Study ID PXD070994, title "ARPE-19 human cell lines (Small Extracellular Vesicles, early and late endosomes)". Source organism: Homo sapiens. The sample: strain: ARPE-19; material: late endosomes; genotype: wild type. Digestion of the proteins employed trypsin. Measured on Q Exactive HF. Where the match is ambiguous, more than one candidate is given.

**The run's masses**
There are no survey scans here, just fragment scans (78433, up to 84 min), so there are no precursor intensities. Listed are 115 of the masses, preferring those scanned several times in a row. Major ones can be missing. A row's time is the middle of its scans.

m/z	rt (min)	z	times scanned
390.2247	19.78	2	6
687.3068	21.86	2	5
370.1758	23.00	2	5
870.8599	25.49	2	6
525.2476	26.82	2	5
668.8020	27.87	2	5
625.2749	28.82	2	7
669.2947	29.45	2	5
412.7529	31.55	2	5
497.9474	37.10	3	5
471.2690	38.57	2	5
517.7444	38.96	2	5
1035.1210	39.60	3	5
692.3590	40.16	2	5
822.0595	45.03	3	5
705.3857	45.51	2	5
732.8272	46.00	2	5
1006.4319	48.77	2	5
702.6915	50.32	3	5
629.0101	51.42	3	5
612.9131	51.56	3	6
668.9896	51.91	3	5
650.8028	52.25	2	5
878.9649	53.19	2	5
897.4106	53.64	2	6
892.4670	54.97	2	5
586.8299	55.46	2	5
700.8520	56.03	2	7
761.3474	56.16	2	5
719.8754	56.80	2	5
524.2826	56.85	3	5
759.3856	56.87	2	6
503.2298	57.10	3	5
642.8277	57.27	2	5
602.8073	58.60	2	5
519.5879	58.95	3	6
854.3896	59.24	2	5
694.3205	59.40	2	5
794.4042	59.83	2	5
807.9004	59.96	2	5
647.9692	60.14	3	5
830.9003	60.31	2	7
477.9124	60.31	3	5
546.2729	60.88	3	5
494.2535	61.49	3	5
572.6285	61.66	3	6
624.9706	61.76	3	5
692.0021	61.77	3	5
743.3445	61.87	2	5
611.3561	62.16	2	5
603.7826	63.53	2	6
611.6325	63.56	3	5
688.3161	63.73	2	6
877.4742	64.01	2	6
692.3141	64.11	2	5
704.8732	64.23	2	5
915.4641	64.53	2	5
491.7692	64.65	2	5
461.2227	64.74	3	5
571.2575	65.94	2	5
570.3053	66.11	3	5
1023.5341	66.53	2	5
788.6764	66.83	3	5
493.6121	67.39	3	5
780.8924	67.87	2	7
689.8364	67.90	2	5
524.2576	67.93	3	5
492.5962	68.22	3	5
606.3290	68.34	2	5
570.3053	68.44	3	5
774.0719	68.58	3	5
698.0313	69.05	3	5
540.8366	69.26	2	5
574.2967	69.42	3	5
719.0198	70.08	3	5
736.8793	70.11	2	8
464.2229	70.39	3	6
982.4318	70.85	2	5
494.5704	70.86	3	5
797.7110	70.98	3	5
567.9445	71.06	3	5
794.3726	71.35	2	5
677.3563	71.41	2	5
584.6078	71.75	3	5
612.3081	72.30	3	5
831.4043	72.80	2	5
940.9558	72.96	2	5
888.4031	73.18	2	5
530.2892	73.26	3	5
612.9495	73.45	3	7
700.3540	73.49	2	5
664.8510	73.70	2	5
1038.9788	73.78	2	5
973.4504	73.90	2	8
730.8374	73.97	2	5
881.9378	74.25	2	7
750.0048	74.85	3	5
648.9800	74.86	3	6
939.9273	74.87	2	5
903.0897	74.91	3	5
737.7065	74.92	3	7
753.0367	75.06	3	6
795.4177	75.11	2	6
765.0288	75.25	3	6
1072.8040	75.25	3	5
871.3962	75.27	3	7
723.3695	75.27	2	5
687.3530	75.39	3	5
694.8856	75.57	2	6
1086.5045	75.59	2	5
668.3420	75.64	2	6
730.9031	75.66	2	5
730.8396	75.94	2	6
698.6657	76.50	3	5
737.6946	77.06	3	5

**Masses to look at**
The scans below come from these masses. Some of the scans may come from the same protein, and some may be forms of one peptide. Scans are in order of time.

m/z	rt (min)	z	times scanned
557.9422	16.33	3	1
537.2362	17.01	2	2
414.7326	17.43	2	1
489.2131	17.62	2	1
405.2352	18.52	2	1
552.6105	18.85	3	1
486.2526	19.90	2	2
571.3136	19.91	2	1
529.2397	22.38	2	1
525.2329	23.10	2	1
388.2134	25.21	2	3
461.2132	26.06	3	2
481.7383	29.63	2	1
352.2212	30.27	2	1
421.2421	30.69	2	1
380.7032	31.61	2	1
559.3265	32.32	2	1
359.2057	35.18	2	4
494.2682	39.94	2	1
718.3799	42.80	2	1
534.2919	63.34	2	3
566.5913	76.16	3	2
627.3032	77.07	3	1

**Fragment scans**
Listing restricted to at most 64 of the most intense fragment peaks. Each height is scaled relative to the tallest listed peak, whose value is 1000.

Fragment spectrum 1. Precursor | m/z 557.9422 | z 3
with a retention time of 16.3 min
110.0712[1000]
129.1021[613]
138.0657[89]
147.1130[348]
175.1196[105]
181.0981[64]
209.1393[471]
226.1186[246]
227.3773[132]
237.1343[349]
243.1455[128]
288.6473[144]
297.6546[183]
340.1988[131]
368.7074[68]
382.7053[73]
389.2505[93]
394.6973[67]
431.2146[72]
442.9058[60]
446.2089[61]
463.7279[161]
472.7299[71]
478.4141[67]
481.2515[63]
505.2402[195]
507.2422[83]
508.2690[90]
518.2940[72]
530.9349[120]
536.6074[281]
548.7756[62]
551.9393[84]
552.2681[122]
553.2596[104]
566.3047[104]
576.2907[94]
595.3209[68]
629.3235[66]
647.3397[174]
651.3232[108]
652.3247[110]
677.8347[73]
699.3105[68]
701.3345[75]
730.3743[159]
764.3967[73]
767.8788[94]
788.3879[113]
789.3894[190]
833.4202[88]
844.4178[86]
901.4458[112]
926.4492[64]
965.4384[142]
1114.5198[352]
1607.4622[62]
First choice: HVNKDLGNM(+15.99)EENKK
Match confidence: 99%
Also possible: nothing close
Source protein: CD166 antigen (ALCAM, Q13740)
Fragment ions: 110.0712 immonium H | 129.1021 y1-H2O | 147.1130 y1 | 209.1393 a2 | 237.1343 b2 | 243.1455 internal-NK | 288.6473 b5-H2O++ | 297.6546 b5++ | 382.7053 b7++ | 389.2505 y3 | 431.2146 b8-NH3++ | 518.2940 y4 | 536.6074 precursor-CH4SO+++ | 551.9393 precursor-H2O+++ | 552.2681 precursor-NH3+++ | 576.2907 b5-H2O | 629.3235 y5-H2O | 647.3397 y5 | 652.3247 y11-H2O++ | 699.3105 b12++ | 730.3743 y6-CH4SO | 764.3967 b7 | 767.8788 y13++ | 844.4178 y7-CH4SO | 965.4384 y8

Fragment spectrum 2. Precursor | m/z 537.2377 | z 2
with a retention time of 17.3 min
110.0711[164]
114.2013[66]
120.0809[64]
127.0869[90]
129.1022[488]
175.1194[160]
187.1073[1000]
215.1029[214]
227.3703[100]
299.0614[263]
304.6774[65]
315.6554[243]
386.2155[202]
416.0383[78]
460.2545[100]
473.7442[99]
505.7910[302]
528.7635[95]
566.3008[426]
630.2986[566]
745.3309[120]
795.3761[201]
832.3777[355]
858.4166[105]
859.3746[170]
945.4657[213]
First choice: DVNDPM(+15.99)PNR
Match confidence: 99%
Also possible: nothing close
Source protein: N-acetylgalactosaminyltransferase 7 (GALNT7, Q86SF2)
Fragment ions: 175.1194 y1 | 187.1073 a2 | 215.1029 b2 | 315.6554 y5++ | 386.2155 y3 | 630.2986 y5 | 745.3309 y6 | 795.3761 y7-CH4SO | 859.3746 y7

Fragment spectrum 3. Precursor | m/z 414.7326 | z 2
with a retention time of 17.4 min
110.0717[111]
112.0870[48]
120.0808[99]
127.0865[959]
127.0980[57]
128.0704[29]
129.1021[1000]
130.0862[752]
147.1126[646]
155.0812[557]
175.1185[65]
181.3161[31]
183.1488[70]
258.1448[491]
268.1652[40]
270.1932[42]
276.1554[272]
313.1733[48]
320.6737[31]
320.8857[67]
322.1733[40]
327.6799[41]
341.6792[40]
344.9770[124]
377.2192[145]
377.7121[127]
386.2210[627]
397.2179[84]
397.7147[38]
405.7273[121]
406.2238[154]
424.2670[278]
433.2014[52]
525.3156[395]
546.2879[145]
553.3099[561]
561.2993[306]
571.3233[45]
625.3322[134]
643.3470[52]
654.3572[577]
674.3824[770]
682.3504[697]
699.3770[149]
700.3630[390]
First choice: GPLREEK
Match confidence: 99%
Also possible: nothing close
Source protein: Dyslexia-associated protein KIAA0319-like protein (KIAA0319L, Q8IZA0)
Fragment ions: 112.0870 immonium R-NH3 | 127.0865 a2 | 129.1021 y1-H2O | 130.0862 y1-NH3 | 147.1126 y1 | 155.0812 b2 | 258.1448 y2-H2O | 268.1652 b3 | 270.1932 internal-LR | 276.1554 y2 | 341.6792 b6++ | 377.2192 y6-H2O++ | 377.7121 y6-NH3++ | 386.2210 y6++ | 405.7273 precursor-H2O++ | 424.2670 b4 | 525.3156 a5 | 553.3099 b5 | 561.2993 y4 | 625.3322 internal-PLREE | 654.3572 a6 | 674.3824 y5 | 682.3504 b6

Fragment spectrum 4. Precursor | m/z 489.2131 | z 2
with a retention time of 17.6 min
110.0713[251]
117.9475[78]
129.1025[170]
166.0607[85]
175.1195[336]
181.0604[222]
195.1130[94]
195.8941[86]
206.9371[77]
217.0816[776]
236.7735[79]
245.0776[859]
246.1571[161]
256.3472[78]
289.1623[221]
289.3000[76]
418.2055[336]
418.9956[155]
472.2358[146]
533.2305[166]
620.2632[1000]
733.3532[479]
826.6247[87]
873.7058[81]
First choice: DEISDENR
Match confidence: 99%
Also possible: nothing close
Source protein: CD166 antigen (ALCAM, Q13740)
Fragment ions: 175.1195 y1 | 217.0816 a2 | 245.0776 b2 | 289.1623 y2 | 418.2055 y3 | 533.2305 y4 | 620.2632 y5 | 733.3532 y6

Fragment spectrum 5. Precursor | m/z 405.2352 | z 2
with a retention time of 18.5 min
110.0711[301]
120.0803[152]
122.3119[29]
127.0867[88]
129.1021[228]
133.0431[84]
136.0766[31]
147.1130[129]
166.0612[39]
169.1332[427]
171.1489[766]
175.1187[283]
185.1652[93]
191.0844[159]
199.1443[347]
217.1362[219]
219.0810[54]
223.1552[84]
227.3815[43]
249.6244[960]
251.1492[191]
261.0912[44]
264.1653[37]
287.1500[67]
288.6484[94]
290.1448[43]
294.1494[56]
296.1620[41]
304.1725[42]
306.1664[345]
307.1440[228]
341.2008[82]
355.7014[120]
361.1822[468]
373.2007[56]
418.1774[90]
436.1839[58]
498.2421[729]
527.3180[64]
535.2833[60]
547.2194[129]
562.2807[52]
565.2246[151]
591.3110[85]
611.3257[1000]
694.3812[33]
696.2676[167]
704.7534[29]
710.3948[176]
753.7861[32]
First choice: VVLHGER
Match confidence: 95%
Also possible: nothing close
Source protein: Deoxyribonuclease-1-like 1 (DNASE1L1, P49184)
Fragment ions: 110.0711 immonium H | 171.1489 a2 | 175.1187 y1 | 199.1443 b2 | 223.1552 internal-LH-CO | 249.6244 y4++ | 251.1492 internal-LH | 306.1664 y5++ | 355.7014 y6++ | 361.1822 y3 | 498.2421 y4 | 611.3257 y5 | 710.3948 y6

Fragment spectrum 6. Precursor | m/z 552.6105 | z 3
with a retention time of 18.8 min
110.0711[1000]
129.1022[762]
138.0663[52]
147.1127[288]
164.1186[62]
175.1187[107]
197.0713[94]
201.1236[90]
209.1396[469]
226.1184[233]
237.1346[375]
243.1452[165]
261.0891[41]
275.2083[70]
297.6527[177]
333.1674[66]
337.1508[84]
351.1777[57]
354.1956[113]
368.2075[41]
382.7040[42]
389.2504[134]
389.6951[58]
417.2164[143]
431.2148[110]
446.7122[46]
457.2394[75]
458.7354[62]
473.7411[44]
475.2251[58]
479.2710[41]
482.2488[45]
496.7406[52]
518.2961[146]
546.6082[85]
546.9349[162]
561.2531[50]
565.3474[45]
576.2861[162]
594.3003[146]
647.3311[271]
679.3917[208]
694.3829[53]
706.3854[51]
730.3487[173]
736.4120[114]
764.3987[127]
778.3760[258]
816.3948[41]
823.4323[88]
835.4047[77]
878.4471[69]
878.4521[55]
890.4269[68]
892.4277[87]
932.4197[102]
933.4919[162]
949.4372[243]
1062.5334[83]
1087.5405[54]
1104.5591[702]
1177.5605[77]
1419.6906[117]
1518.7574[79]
Compared with scan 1, this peptide measures about 16.00 Da lighter. Recurring here: scan 1's b2, b5++, b7, b7++, y1, y3, y4 and y5. Moved by the same mass: scan 1's y8 to 949.4372.
First choice: HVNKDLGNMEENKK
Match confidence: 99%
Also possible: nothing close
Source protein: CD166 antigen (ALCAM, Q13740)
Fragment ions: 110.0711 immonium H | 129.1022 y1-H2O | 147.1127 y1 | 209.1396 a2 | 237.1346 b2 | 243.1452 internal-NK | 261.0891 internal-ME | 275.2083 y2 | 297.6527 b5++ | 333.1674 b3-H2O | 351.1777 b3 | 354.1956 b6++ | 382.7040 b7++ | 389.2504 y3 | 389.6951 y6++ | 431.2148 b8-NH3++ | 446.7122 y7++ | 457.2394 internal-VNKD | 475.2251 y8++ | 479.2710 b4 | 496.7406 b9-NH3++ | 518.2961 y4 | 546.6082 precursor-H2O+++ | 546.9349 precursor-NH3+++ | 561.2531 b10-NH3++ | 576.2861 b5-H2O | 594.3003 b5 | 647.3311 y5 | 736.4120 a7 | 764.3987 b7 | 778.3760 y6 | 878.4471 b8 | 892.4277 y7 | 932.4197 y8-NH3 | 949.4372 y8 | 1062.5334 y9 | 1177.5605 y10 | 1419.6906 y12 | 1518.7574 y13

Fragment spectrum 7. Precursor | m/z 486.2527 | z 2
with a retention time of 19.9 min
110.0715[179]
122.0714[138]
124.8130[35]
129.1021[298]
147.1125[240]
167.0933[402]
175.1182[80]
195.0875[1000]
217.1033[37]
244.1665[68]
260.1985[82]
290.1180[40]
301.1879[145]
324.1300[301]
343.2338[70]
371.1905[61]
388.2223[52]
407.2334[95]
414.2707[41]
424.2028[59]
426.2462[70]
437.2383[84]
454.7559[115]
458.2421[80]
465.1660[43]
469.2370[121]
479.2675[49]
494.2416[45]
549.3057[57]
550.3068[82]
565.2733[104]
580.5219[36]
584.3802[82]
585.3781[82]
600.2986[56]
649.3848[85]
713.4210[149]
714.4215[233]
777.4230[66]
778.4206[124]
First choice: GHEVAAM(+15.99)LK
Match confidence: 99%
Also possible: nothing close
Source protein: Dyslexia-associated protein KIAA0319-like protein (KIAA0319L, Q8IZA0)
Fragment ions: 110.0715 immonium H | 129.1021 y1-H2O | 147.1125 y1 | 167.0933 a2 | 195.0875 b2 | 260.1985 y2 | 290.1180 internal-AAM(+15.99) | 324.1300 b3 | 343.2338 y3-CH4SO | 371.1905 internal-EVAA | 407.2334 y3 | 414.2707 y4-CH4SO | 494.2416 b5 | 549.3057 y5 | 565.2733 b6 | 584.3802 y6-CH4SO | 713.4210 y7-CH4SO | 777.4230 y7

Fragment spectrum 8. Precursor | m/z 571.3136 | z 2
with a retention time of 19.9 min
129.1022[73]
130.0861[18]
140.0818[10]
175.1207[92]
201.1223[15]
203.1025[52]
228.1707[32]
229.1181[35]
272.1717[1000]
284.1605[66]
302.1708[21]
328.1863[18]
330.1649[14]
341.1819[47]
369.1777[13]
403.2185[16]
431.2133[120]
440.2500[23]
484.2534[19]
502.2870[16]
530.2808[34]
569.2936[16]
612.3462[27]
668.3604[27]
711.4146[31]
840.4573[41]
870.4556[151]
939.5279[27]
First choice: TTVEVKPDPR
Match confidence: 99%
Also possible: nothing close
Source protein: Dyslexia-associated protein KIAA0319-like protein (KIAA0319L, Q8IZA0)
Fragment ions: 175.1207 y1 | 201.1223 internal-TV | 203.1025 b2 | 228.1707 internal-VK | 229.1181 internal-VE | 272.1717 y2 | 284.1605 b3-H2O | 302.1708 b3 | 328.1863 internal-VEV | 330.1649 internal-TVE | 341.1819 internal-KPD | 403.2185 a4 | 431.2133 b4 | 440.2500 internal-VKPD | 484.2534 y4 | 502.2870 a5 | 530.2808 b5 | 612.3462 y5 | 711.4146 y6 | 840.4573 y7 | 870.4556 b8 | 939.5279 y8

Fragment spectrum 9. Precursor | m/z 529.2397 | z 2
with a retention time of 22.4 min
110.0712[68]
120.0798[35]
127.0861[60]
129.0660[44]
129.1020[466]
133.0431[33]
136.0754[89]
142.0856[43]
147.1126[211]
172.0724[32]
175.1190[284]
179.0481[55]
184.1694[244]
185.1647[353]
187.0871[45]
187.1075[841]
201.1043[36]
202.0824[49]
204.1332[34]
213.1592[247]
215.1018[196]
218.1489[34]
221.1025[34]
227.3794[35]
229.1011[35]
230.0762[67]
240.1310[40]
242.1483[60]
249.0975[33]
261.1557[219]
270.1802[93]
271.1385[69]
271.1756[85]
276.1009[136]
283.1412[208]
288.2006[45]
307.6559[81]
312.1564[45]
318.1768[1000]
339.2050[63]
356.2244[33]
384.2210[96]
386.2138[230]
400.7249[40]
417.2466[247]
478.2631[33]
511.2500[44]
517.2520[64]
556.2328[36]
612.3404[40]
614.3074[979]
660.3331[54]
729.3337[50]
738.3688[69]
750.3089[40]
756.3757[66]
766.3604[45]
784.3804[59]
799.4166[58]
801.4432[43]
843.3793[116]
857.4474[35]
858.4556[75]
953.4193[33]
Against scan 2, this peptide measures about 16.00 Da lighter. Recurring here: that scan's b2, y1 and y3. Moved by the same mass, divided by the ion's charge: scan 2's y5 to 614.3074, y5++ to 307.6559, y6 to 729.3337, y7 to 843.3793.
First choice: DVNDPMPNR
Match confidence: 99%
Also possible: nothing close
Source protein: N-acetylgalactosaminyltransferase 7 (GALNT7, Q86SF2)
Fragment ions: 175.1190 y1 | 187.1075 a2 | 215.1018 b2 | 307.6559 y5++ | 386.2138 y3 | 517.2520 y4 | 614.3074 y5 | 729.3337 y6 | 843.3793 y7

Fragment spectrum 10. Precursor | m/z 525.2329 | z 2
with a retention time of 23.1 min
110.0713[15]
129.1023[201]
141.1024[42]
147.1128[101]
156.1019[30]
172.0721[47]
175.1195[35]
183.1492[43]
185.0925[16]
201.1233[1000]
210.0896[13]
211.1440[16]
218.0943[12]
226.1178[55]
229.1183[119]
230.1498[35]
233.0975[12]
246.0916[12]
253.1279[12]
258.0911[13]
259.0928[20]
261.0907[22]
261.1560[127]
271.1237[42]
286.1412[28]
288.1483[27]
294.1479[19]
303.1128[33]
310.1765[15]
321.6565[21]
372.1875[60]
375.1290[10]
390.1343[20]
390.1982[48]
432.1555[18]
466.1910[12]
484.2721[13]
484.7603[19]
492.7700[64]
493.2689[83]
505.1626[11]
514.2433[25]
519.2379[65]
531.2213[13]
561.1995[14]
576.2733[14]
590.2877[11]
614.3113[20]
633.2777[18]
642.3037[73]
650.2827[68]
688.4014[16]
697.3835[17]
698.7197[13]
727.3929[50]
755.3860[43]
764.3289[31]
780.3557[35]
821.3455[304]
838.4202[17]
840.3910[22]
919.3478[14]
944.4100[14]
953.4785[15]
First choice: DLGNMEENK
Match confidence: 99%
Also possible: nothing close
Source protein: CD166 antigen (ALCAM, Q13740)
Fragment ions: 129.1023 y1-H2O | 147.1128 y1 | 172.0721 internal-GN | 201.1233 a2 | 218.0943 internal-NM-CO | 229.1183 b2 | 233.0975 internal-ME-CO | 246.0916 internal-NM | 259.0928 internal-EE | 261.0907 internal-ME | 261.1560 y2 | 286.1412 b3 | 303.1128 internal-GNM | 372.1875 y3-H2O | 390.1343 internal-MEE | 390.1982 y3 | 432.1555 internal-GNME | 519.2379 y4 | 531.2213 b5 | 650.2827 y5 | 764.3289 y6 | 821.3455 y7

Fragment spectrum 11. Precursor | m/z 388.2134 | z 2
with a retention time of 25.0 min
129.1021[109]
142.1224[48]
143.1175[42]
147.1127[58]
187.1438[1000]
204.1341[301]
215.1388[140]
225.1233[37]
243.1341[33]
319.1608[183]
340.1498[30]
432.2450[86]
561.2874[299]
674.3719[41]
First choice: TIELDGK
Match confidence: 99%
Also possible: nothing close
Source protein: Ras-related protein Rab-1A (RAB1A, P62820) (or a close relative)
Fragment ions: 129.1021 y1-H2O | 147.1127 y1 | 187.1438 a2 | 204.1341 y2 | 215.1388 b2 | 225.1233 internal-IE-H2O | 243.1341 internal-IE | 319.1608 y3 | 432.2450 y4 | 561.2874 y5 | 674.3719 y6

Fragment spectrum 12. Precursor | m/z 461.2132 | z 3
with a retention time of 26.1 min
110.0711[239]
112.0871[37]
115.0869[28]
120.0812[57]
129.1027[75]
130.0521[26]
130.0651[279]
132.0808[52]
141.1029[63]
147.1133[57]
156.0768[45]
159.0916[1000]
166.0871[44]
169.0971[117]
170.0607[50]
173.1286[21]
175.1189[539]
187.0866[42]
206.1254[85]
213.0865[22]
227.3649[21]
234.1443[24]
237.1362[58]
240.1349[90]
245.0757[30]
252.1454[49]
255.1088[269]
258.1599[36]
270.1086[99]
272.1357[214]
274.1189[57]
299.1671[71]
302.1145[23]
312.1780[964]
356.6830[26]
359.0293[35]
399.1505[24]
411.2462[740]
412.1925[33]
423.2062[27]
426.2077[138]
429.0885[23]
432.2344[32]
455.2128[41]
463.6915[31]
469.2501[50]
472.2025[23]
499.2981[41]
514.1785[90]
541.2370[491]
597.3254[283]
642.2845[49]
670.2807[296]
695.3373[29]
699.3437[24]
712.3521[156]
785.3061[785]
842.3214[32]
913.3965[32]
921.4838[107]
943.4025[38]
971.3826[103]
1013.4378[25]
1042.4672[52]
First choice: DRPGDEDWVHR
Match confidence: 99%
Also possible: nothing close
Source protein: Coiled-coil domain-containing protein 22 (CCDC22, O60826)
Fragment ions: 110.0711 immonium H | 112.0871 immonium R-NH3 | 159.0916 immonium W | 175.1189 y1 | 206.1254 y3++ | 237.1362 internal-VH | 245.0757 internal-DE | 255.1088 b2-NH3 | 270.1086 internal-PGD | 272.1357 b2 | 274.1189 internal-DW-CO | 299.1671 y4++ | 302.1145 internal-DW | 312.1780 y2 | 356.6830 y5++ | 399.1505 internal-PGDE | 411.2462 y3 | 412.1925 y6-H2O++ | 426.2077 b4 | 455.2128 precursor-H2O+++ | 514.1785 internal-PGDED | 541.2370 b5 | 597.3254 y4 | 642.2845 a6 | 670.2807 b6 | 712.3521 y5 | 785.3061 b7 | 971.3826 b8 | 1013.4378 y8

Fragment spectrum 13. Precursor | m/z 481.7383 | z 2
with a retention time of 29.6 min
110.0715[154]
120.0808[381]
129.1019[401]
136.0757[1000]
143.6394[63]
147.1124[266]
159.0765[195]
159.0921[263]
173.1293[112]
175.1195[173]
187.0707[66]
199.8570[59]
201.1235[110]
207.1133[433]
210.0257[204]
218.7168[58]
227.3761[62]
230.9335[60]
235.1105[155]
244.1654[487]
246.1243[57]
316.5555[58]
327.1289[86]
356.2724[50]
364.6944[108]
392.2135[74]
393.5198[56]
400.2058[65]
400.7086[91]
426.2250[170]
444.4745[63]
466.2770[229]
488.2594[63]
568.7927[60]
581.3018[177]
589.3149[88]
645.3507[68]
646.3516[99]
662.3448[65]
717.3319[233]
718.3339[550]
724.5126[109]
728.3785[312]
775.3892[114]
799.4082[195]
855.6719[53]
First choice: YAFDKYR
Match confidence: 95%
Also possible: nothing close
Source protein: C1GALT1-specific chaperone 1 (C1GALT1C1, Q96EU7)
Fragment ions: 120.0808 immonium F | 136.0757 immonium Y | 175.1195 y1 | 207.1133 a2 | 235.1105 b2 | 364.6944 y5++ | 400.2058 y6++ | 466.2770 y3 | 581.3018 y4 | 728.3785 y5 | 799.4082 y6

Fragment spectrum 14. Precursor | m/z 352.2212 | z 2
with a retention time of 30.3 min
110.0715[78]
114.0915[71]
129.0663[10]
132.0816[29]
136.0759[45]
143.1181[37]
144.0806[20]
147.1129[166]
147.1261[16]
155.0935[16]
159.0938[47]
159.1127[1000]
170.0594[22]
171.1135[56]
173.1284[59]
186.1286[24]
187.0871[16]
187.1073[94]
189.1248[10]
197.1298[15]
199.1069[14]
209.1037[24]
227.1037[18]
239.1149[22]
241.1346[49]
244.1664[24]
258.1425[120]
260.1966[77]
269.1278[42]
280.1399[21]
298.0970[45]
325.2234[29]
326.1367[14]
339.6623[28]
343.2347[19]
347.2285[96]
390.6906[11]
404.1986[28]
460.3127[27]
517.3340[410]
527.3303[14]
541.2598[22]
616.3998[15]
First choice: SVGLSIK
Match confidence: 99%
Also possible: nothing close
Source protein: C1GALT1-specific chaperone 1 (C1GALT1C1, Q96EU7)
Fragment ions: 143.1181 internal-GL-CO | 147.1129 y1 | 159.1127 a2 | 171.1135 internal-GL | 187.1073 b2 | 258.1425 internal-GLS | 260.1966 y2 | 347.2285 y3 | 460.3127 y4 | 517.3340 y5 | 616.3998 y6

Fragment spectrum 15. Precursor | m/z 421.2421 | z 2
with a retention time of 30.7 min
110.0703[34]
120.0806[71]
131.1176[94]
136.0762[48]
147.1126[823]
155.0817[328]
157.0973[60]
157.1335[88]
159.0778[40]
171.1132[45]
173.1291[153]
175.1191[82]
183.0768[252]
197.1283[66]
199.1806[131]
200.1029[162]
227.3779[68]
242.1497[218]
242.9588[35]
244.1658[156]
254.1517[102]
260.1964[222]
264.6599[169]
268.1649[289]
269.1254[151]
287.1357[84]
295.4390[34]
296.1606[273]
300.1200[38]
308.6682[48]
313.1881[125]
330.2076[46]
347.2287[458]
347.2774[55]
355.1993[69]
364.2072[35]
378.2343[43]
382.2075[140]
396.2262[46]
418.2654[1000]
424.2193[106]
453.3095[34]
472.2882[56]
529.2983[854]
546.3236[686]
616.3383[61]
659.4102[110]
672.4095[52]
First choice: (-17.03)-QAIQASIK
Match confidence: 99%
Also possible: nothing close
Source protein: N-acetylgalactosaminyltransferase 7 (GALNT7, Q86SF2)
Fragment ions: 147.1126 y1 | 155.0817 a2 | 159.0778 internal-AS | 183.0768 b2 | 200.1029 internal-QA | 242.1497 internal-IQ | 260.1964 y2 | 264.6599 y5-H2O++ | 268.1649 a3 | 269.1254 internal-QAS-H2O | 287.1357 internal-QAS | 296.1606 b3 | 313.1881 internal-AIQ | 330.2076 y6++ | 347.2287 y3 | 396.2262 a4 | 418.2654 y4 | 424.2193 b4 | 529.2983 y5-NH3 | 546.3236 y5 | 659.4102 y6

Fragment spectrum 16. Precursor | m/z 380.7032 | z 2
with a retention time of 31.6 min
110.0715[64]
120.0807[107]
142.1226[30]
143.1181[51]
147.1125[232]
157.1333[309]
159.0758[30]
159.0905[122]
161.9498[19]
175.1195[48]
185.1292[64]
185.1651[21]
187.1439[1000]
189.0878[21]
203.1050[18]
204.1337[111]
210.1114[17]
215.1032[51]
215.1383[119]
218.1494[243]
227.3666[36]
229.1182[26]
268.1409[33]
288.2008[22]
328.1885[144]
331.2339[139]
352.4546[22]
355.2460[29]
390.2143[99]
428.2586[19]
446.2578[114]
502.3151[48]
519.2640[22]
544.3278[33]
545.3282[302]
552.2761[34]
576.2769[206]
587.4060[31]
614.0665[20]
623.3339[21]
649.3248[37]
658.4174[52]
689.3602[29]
First choice: ALGEWGK
Match confidence: 99%
Also possible: nothing close
Source protein: Polypeptide N-acetylgalactosaminyltransferase 4 (GALNT4, Q8N4A0)
Fragment ions: 147.1125 y1 | 157.1333 a2 | 159.0905 immonium W | 185.1292 b2 | 204.1337 y2 | 390.2143 y3 | 576.2769 y5 | 689.3602 y6

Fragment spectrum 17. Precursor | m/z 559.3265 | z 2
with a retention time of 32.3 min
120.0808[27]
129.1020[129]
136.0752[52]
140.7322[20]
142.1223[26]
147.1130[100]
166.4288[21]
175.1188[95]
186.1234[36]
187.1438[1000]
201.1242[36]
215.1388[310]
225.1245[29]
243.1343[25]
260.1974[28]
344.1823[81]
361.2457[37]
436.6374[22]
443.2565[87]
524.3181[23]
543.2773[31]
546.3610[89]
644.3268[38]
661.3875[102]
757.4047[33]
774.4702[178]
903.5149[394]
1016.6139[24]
Compared with scan 11, the neutral mass is about 342.23 Da heavier. Recurring here: that scan's b2 and y1. Moved by the same mass: that scan's y2 to 546.3610 (y5 here), y3 to 661.3875 (y6 here), y4 to 774.4702 (y7 here), y5 to 903.5149 (y8 here).
First choice: TIELDGKTIK
Match confidence: 99%
Also possible: nothing close
Source protein: Ras-related protein Rab-1A (RAB1A, P62820) (or a close relative)
Fragment ions: 129.1020 y1-H2O | 147.1130 y1 | 186.1234 internal-GK | 187.1438 a2 | 215.1388 b2 | 225.1245 internal-IE-H2O | 243.1343 internal-IE | 260.1974 y2 | 344.1823 b3 | 361.2457 y3 | 443.2565 y8-H2O++ | 546.3610 y5 | 661.3875 y6 | 757.4047 b7 | 774.4702 y7 | 903.5149 y8

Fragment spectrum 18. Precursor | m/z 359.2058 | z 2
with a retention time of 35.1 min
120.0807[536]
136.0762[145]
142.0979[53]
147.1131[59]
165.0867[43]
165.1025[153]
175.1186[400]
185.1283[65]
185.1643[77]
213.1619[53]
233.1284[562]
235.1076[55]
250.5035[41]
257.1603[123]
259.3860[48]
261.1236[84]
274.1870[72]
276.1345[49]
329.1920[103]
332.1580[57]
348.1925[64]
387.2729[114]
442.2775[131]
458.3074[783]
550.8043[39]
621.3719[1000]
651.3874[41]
First choice: no peptide assigned

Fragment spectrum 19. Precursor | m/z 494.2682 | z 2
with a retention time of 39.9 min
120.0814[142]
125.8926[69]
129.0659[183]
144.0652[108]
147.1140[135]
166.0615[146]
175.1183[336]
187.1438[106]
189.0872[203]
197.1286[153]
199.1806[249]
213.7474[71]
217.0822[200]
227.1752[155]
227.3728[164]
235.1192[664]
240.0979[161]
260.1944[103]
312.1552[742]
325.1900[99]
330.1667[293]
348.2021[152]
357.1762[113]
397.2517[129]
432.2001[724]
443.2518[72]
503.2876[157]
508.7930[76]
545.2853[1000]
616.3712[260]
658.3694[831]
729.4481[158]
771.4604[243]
First choice: DTIIIPC(+57.02)R
Match confidence: 90%
Also possible: DTLILPC(+57.02)R (confidence 5%)
Mass alone cannot separate the I and L versions.
Source protein: CD166 antigen (ALCAM, Q13740) (or a close relative)
Fragment ions, taking the likeliest candidate: 175.1183 y1 | 189.0872 a2 | 199.1806 internal-II-CO | 217.0822 b2 | 227.1752 internal-II | 312.1552 b3-H2O | 330.1667 b3 | 432.2001 y3 | 443.2518 b4 | 545.2853 y4 | 658.3694 y5 | 771.4604 y6

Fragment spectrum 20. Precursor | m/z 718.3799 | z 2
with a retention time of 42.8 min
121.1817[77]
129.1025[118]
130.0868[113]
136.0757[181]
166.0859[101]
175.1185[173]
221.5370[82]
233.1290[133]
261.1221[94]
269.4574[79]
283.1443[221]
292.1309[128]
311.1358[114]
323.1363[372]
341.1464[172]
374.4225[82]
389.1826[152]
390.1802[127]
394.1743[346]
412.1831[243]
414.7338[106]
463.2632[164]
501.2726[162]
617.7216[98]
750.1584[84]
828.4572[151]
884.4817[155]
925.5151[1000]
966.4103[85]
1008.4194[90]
First choice: (-17.03)-QAGTAVPPDVQTLR
Match confidence: 90%
Also possible: nothing close
Source protein: Coiled-coil domain-containing protein 22 (CCDC22, O60826)
Fragment ions: 175.1185 y1 | 323.1363 b4-H2O | 341.1464 b4 | 394.1743 b5-H2O | 412.1831 b5 | 414.7338 y7++ | 463.2632 y8++ | 828.4572 y7 | 925.5151 y8

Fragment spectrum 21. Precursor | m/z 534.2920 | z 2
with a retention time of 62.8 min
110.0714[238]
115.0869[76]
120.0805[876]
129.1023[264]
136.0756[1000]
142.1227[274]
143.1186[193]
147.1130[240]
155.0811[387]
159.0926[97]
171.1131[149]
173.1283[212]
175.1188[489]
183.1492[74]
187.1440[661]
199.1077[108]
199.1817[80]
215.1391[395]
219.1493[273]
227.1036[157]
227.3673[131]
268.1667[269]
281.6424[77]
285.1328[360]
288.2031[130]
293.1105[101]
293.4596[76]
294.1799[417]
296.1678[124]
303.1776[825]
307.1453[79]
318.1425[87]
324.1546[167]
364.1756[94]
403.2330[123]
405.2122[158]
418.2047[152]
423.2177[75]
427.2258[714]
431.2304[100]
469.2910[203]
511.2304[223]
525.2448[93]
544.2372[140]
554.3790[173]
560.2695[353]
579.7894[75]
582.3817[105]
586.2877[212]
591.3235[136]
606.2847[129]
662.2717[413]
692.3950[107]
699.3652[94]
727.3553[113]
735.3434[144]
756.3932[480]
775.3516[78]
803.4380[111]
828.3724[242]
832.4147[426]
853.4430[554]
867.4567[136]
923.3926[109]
First choice: LTPGLYEFK
Match confidence: 99%
Also possible: nothing close
Source protein: Dyslexia-associated protein KIAA0319-like protein (KIAA0319L, Q8IZA0)
Fragment ions: 120.0805 immonium F | 129.1023 y1-H2O | 136.0756 immonium Y | 143.1186 internal-GL-CO | 147.1130 y1 | 155.0811 internal-PG | 171.1131 internal-GL | 187.1440 a2 | 199.1077 internal-TP | 215.1391 b2 | 268.1667 internal-PGL | 285.1328 y4-NH3++ | 293.1105 internal-YE | 294.1799 y2 | 405.2122 y3-H2O | 423.2177 y3 | 427.2258 y7++ | 431.2304 internal-PGLY | 560.2695 internal-PGLYE | 586.2877 y4 | 699.3652 y5 | 756.3932 y6 | 853.4430 y7
Further peaks fit a co-eluting peptide: FHPEPYGLEDDQR (3+), giving 175.1188 y1 | 303.1776 y2 | 418.2047 y3 | 511.2304 b4 | 662.2717 y5 | 775.3516 y6 | 828.3724 b7

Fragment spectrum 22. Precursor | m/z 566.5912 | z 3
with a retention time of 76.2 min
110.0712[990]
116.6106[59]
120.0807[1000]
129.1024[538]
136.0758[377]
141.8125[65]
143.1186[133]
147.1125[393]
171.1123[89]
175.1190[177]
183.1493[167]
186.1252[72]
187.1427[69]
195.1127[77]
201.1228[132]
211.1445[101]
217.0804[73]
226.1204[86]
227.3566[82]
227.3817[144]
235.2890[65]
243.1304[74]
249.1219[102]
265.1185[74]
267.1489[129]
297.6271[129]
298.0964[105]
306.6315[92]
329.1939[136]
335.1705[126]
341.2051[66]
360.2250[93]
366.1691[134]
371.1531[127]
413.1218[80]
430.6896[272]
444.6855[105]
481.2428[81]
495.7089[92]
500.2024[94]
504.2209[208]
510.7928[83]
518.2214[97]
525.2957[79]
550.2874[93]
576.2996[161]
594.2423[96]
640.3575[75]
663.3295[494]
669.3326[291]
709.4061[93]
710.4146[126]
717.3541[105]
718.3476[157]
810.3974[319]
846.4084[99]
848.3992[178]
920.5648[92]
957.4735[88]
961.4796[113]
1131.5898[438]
First choice: HC(+57.02)DKAEFFSSENVK
Match confidence: 99%
Also possible: nothing close
Source protein: C1GALT1-specific chaperone 1 (C1GALT1C1, Q96EU7)
Fragment ions: 110.0712 immonium H | 120.0807 immonium F | 129.1024 y1-H2O | 147.1125 y1 | 217.0804 internal-SE | 297.6271 b5-H2O++ | 298.0964 b2 | 306.6315 b5++ | 360.2250 y3 | 371.1531 b6++ | 413.1218 b3 | 444.6855 b7++ | 518.2214 b8++ | 576.2996 y5 | 594.2423 b5-H2O | 663.3295 y6 | 810.3974 y7 | 957.4735 y8

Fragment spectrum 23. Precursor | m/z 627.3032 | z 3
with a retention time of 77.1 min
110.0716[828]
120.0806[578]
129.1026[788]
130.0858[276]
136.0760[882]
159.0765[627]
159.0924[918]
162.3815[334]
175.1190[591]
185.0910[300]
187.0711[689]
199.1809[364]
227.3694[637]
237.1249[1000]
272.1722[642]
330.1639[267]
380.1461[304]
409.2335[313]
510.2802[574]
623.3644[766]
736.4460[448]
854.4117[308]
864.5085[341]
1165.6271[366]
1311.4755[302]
First choice: GETYTYDWQLITHPR
Match confidence: 99%
Also possible: nothing close
Source protein: Dyslexia-associated protein KIAA0319-like protein (KIAA0319L, Q8IZA0)
Fragment ions: 110.0716 immonium H | 136.0760 immonium Y | 159.0765 a2 | 159.0924 immonium W | 175.1190 y1 | 187.0711 b2 | 272.1722 y2 | 380.1461 internal-TYD | 409.2335 y3 | 510.2802 y4 | 623.3644 y5 | 736.4460 y6 | 864.5085 y7 | 1165.6271 y9

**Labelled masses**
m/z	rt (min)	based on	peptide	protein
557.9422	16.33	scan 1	HVNKDLGNM(+15.99)EENKK	ALCAM
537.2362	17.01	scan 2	DVNDPM(+15.99)PNR	GALNT7
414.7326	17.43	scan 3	GPLREEK	KIAA0319L
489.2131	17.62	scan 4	DEISDENR	ALCAM
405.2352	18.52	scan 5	VVLHGER	DNASE1L1
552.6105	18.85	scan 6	HVNKDLGNMEENKK	ALCAM
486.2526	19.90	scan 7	GHEVAAM(+15.99)LK	KIAA0319L
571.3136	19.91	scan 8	TTVEVKPDPR	KIAA0319L
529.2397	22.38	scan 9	DVNDPMPNR	GALNT7
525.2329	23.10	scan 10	DLGNMEENK	ALCAM
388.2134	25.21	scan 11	TIELDGK	RAB1A (or a close relative)
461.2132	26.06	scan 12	DRPGDEDWVHR	CCDC22
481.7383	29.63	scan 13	YAFDKYR	C1GALT1C1
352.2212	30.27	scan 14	SVGLSIK	C1GALT1C1
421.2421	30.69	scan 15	(-17.03)-QAIQASIK	GALNT7
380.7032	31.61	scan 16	ALGEWGK	GALNT4
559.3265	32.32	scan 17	TIELDGKTIK	RAB1A (or a close relative)
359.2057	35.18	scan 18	not assigned	-
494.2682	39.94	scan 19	DTIIIPC(+57.02)R	ALCAM (or a close relative)
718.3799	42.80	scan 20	(-17.03)-QAGTAVPPDVQTLR	CCDC22
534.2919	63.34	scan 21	LTPGLYEFK	KIAA0319L
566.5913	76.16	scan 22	HC(+57.02)DKAEFFSSENVK	C1GALT1C1
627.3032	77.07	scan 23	GETYTYDWQLITHPR	KIAA0319L

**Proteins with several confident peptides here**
- Scans 1, 4, 6, 10 and 19: 4 peptides of CD166 antigen (ALCAM, Q13740). These scans cover residues 37-44, 512-519 and 560-573 of its 583 residues. 1 of the peptides could also come from a close relative.
- Scans 2, 9 and 15: 2 peptides of N-acetylgalactosaminyltransferase 7 (GALNT7, Q86SF2). These scans cover residues 46-54 and 164-171 of its 657 residues.
- Scans 3, 7, 8, 21 and 23: 5 peptides of Dyslexia-associated protein KIAA0319-like protein (KIAA0319L, Q8IZA0). These scans cover residues 339-353, 372-380, 449-455, 778-787 and 856-864 of its 1049 residues.
- Scans 11 and 17: 2 peptides of Ras-related protein Rab-1A (RAB1A, P62820). These scans cover residues 52-61 of its 205 residues. Each could also come from a close relative.
- Scans 12 and 20: 2 peptides of Coiled-coil domain-containing protein 22 (CCDC22, O60826). These scans cover residues 14-27 and 221-231 of its 627 residues.
- Scans 13, 14 and 22: 3 peptides of C1GALT1-specific chaperone 1 (C1GALT1C1, Q96EU7). These scans cover residues 93-106, 128-134 and 250-256 of its 318 residues.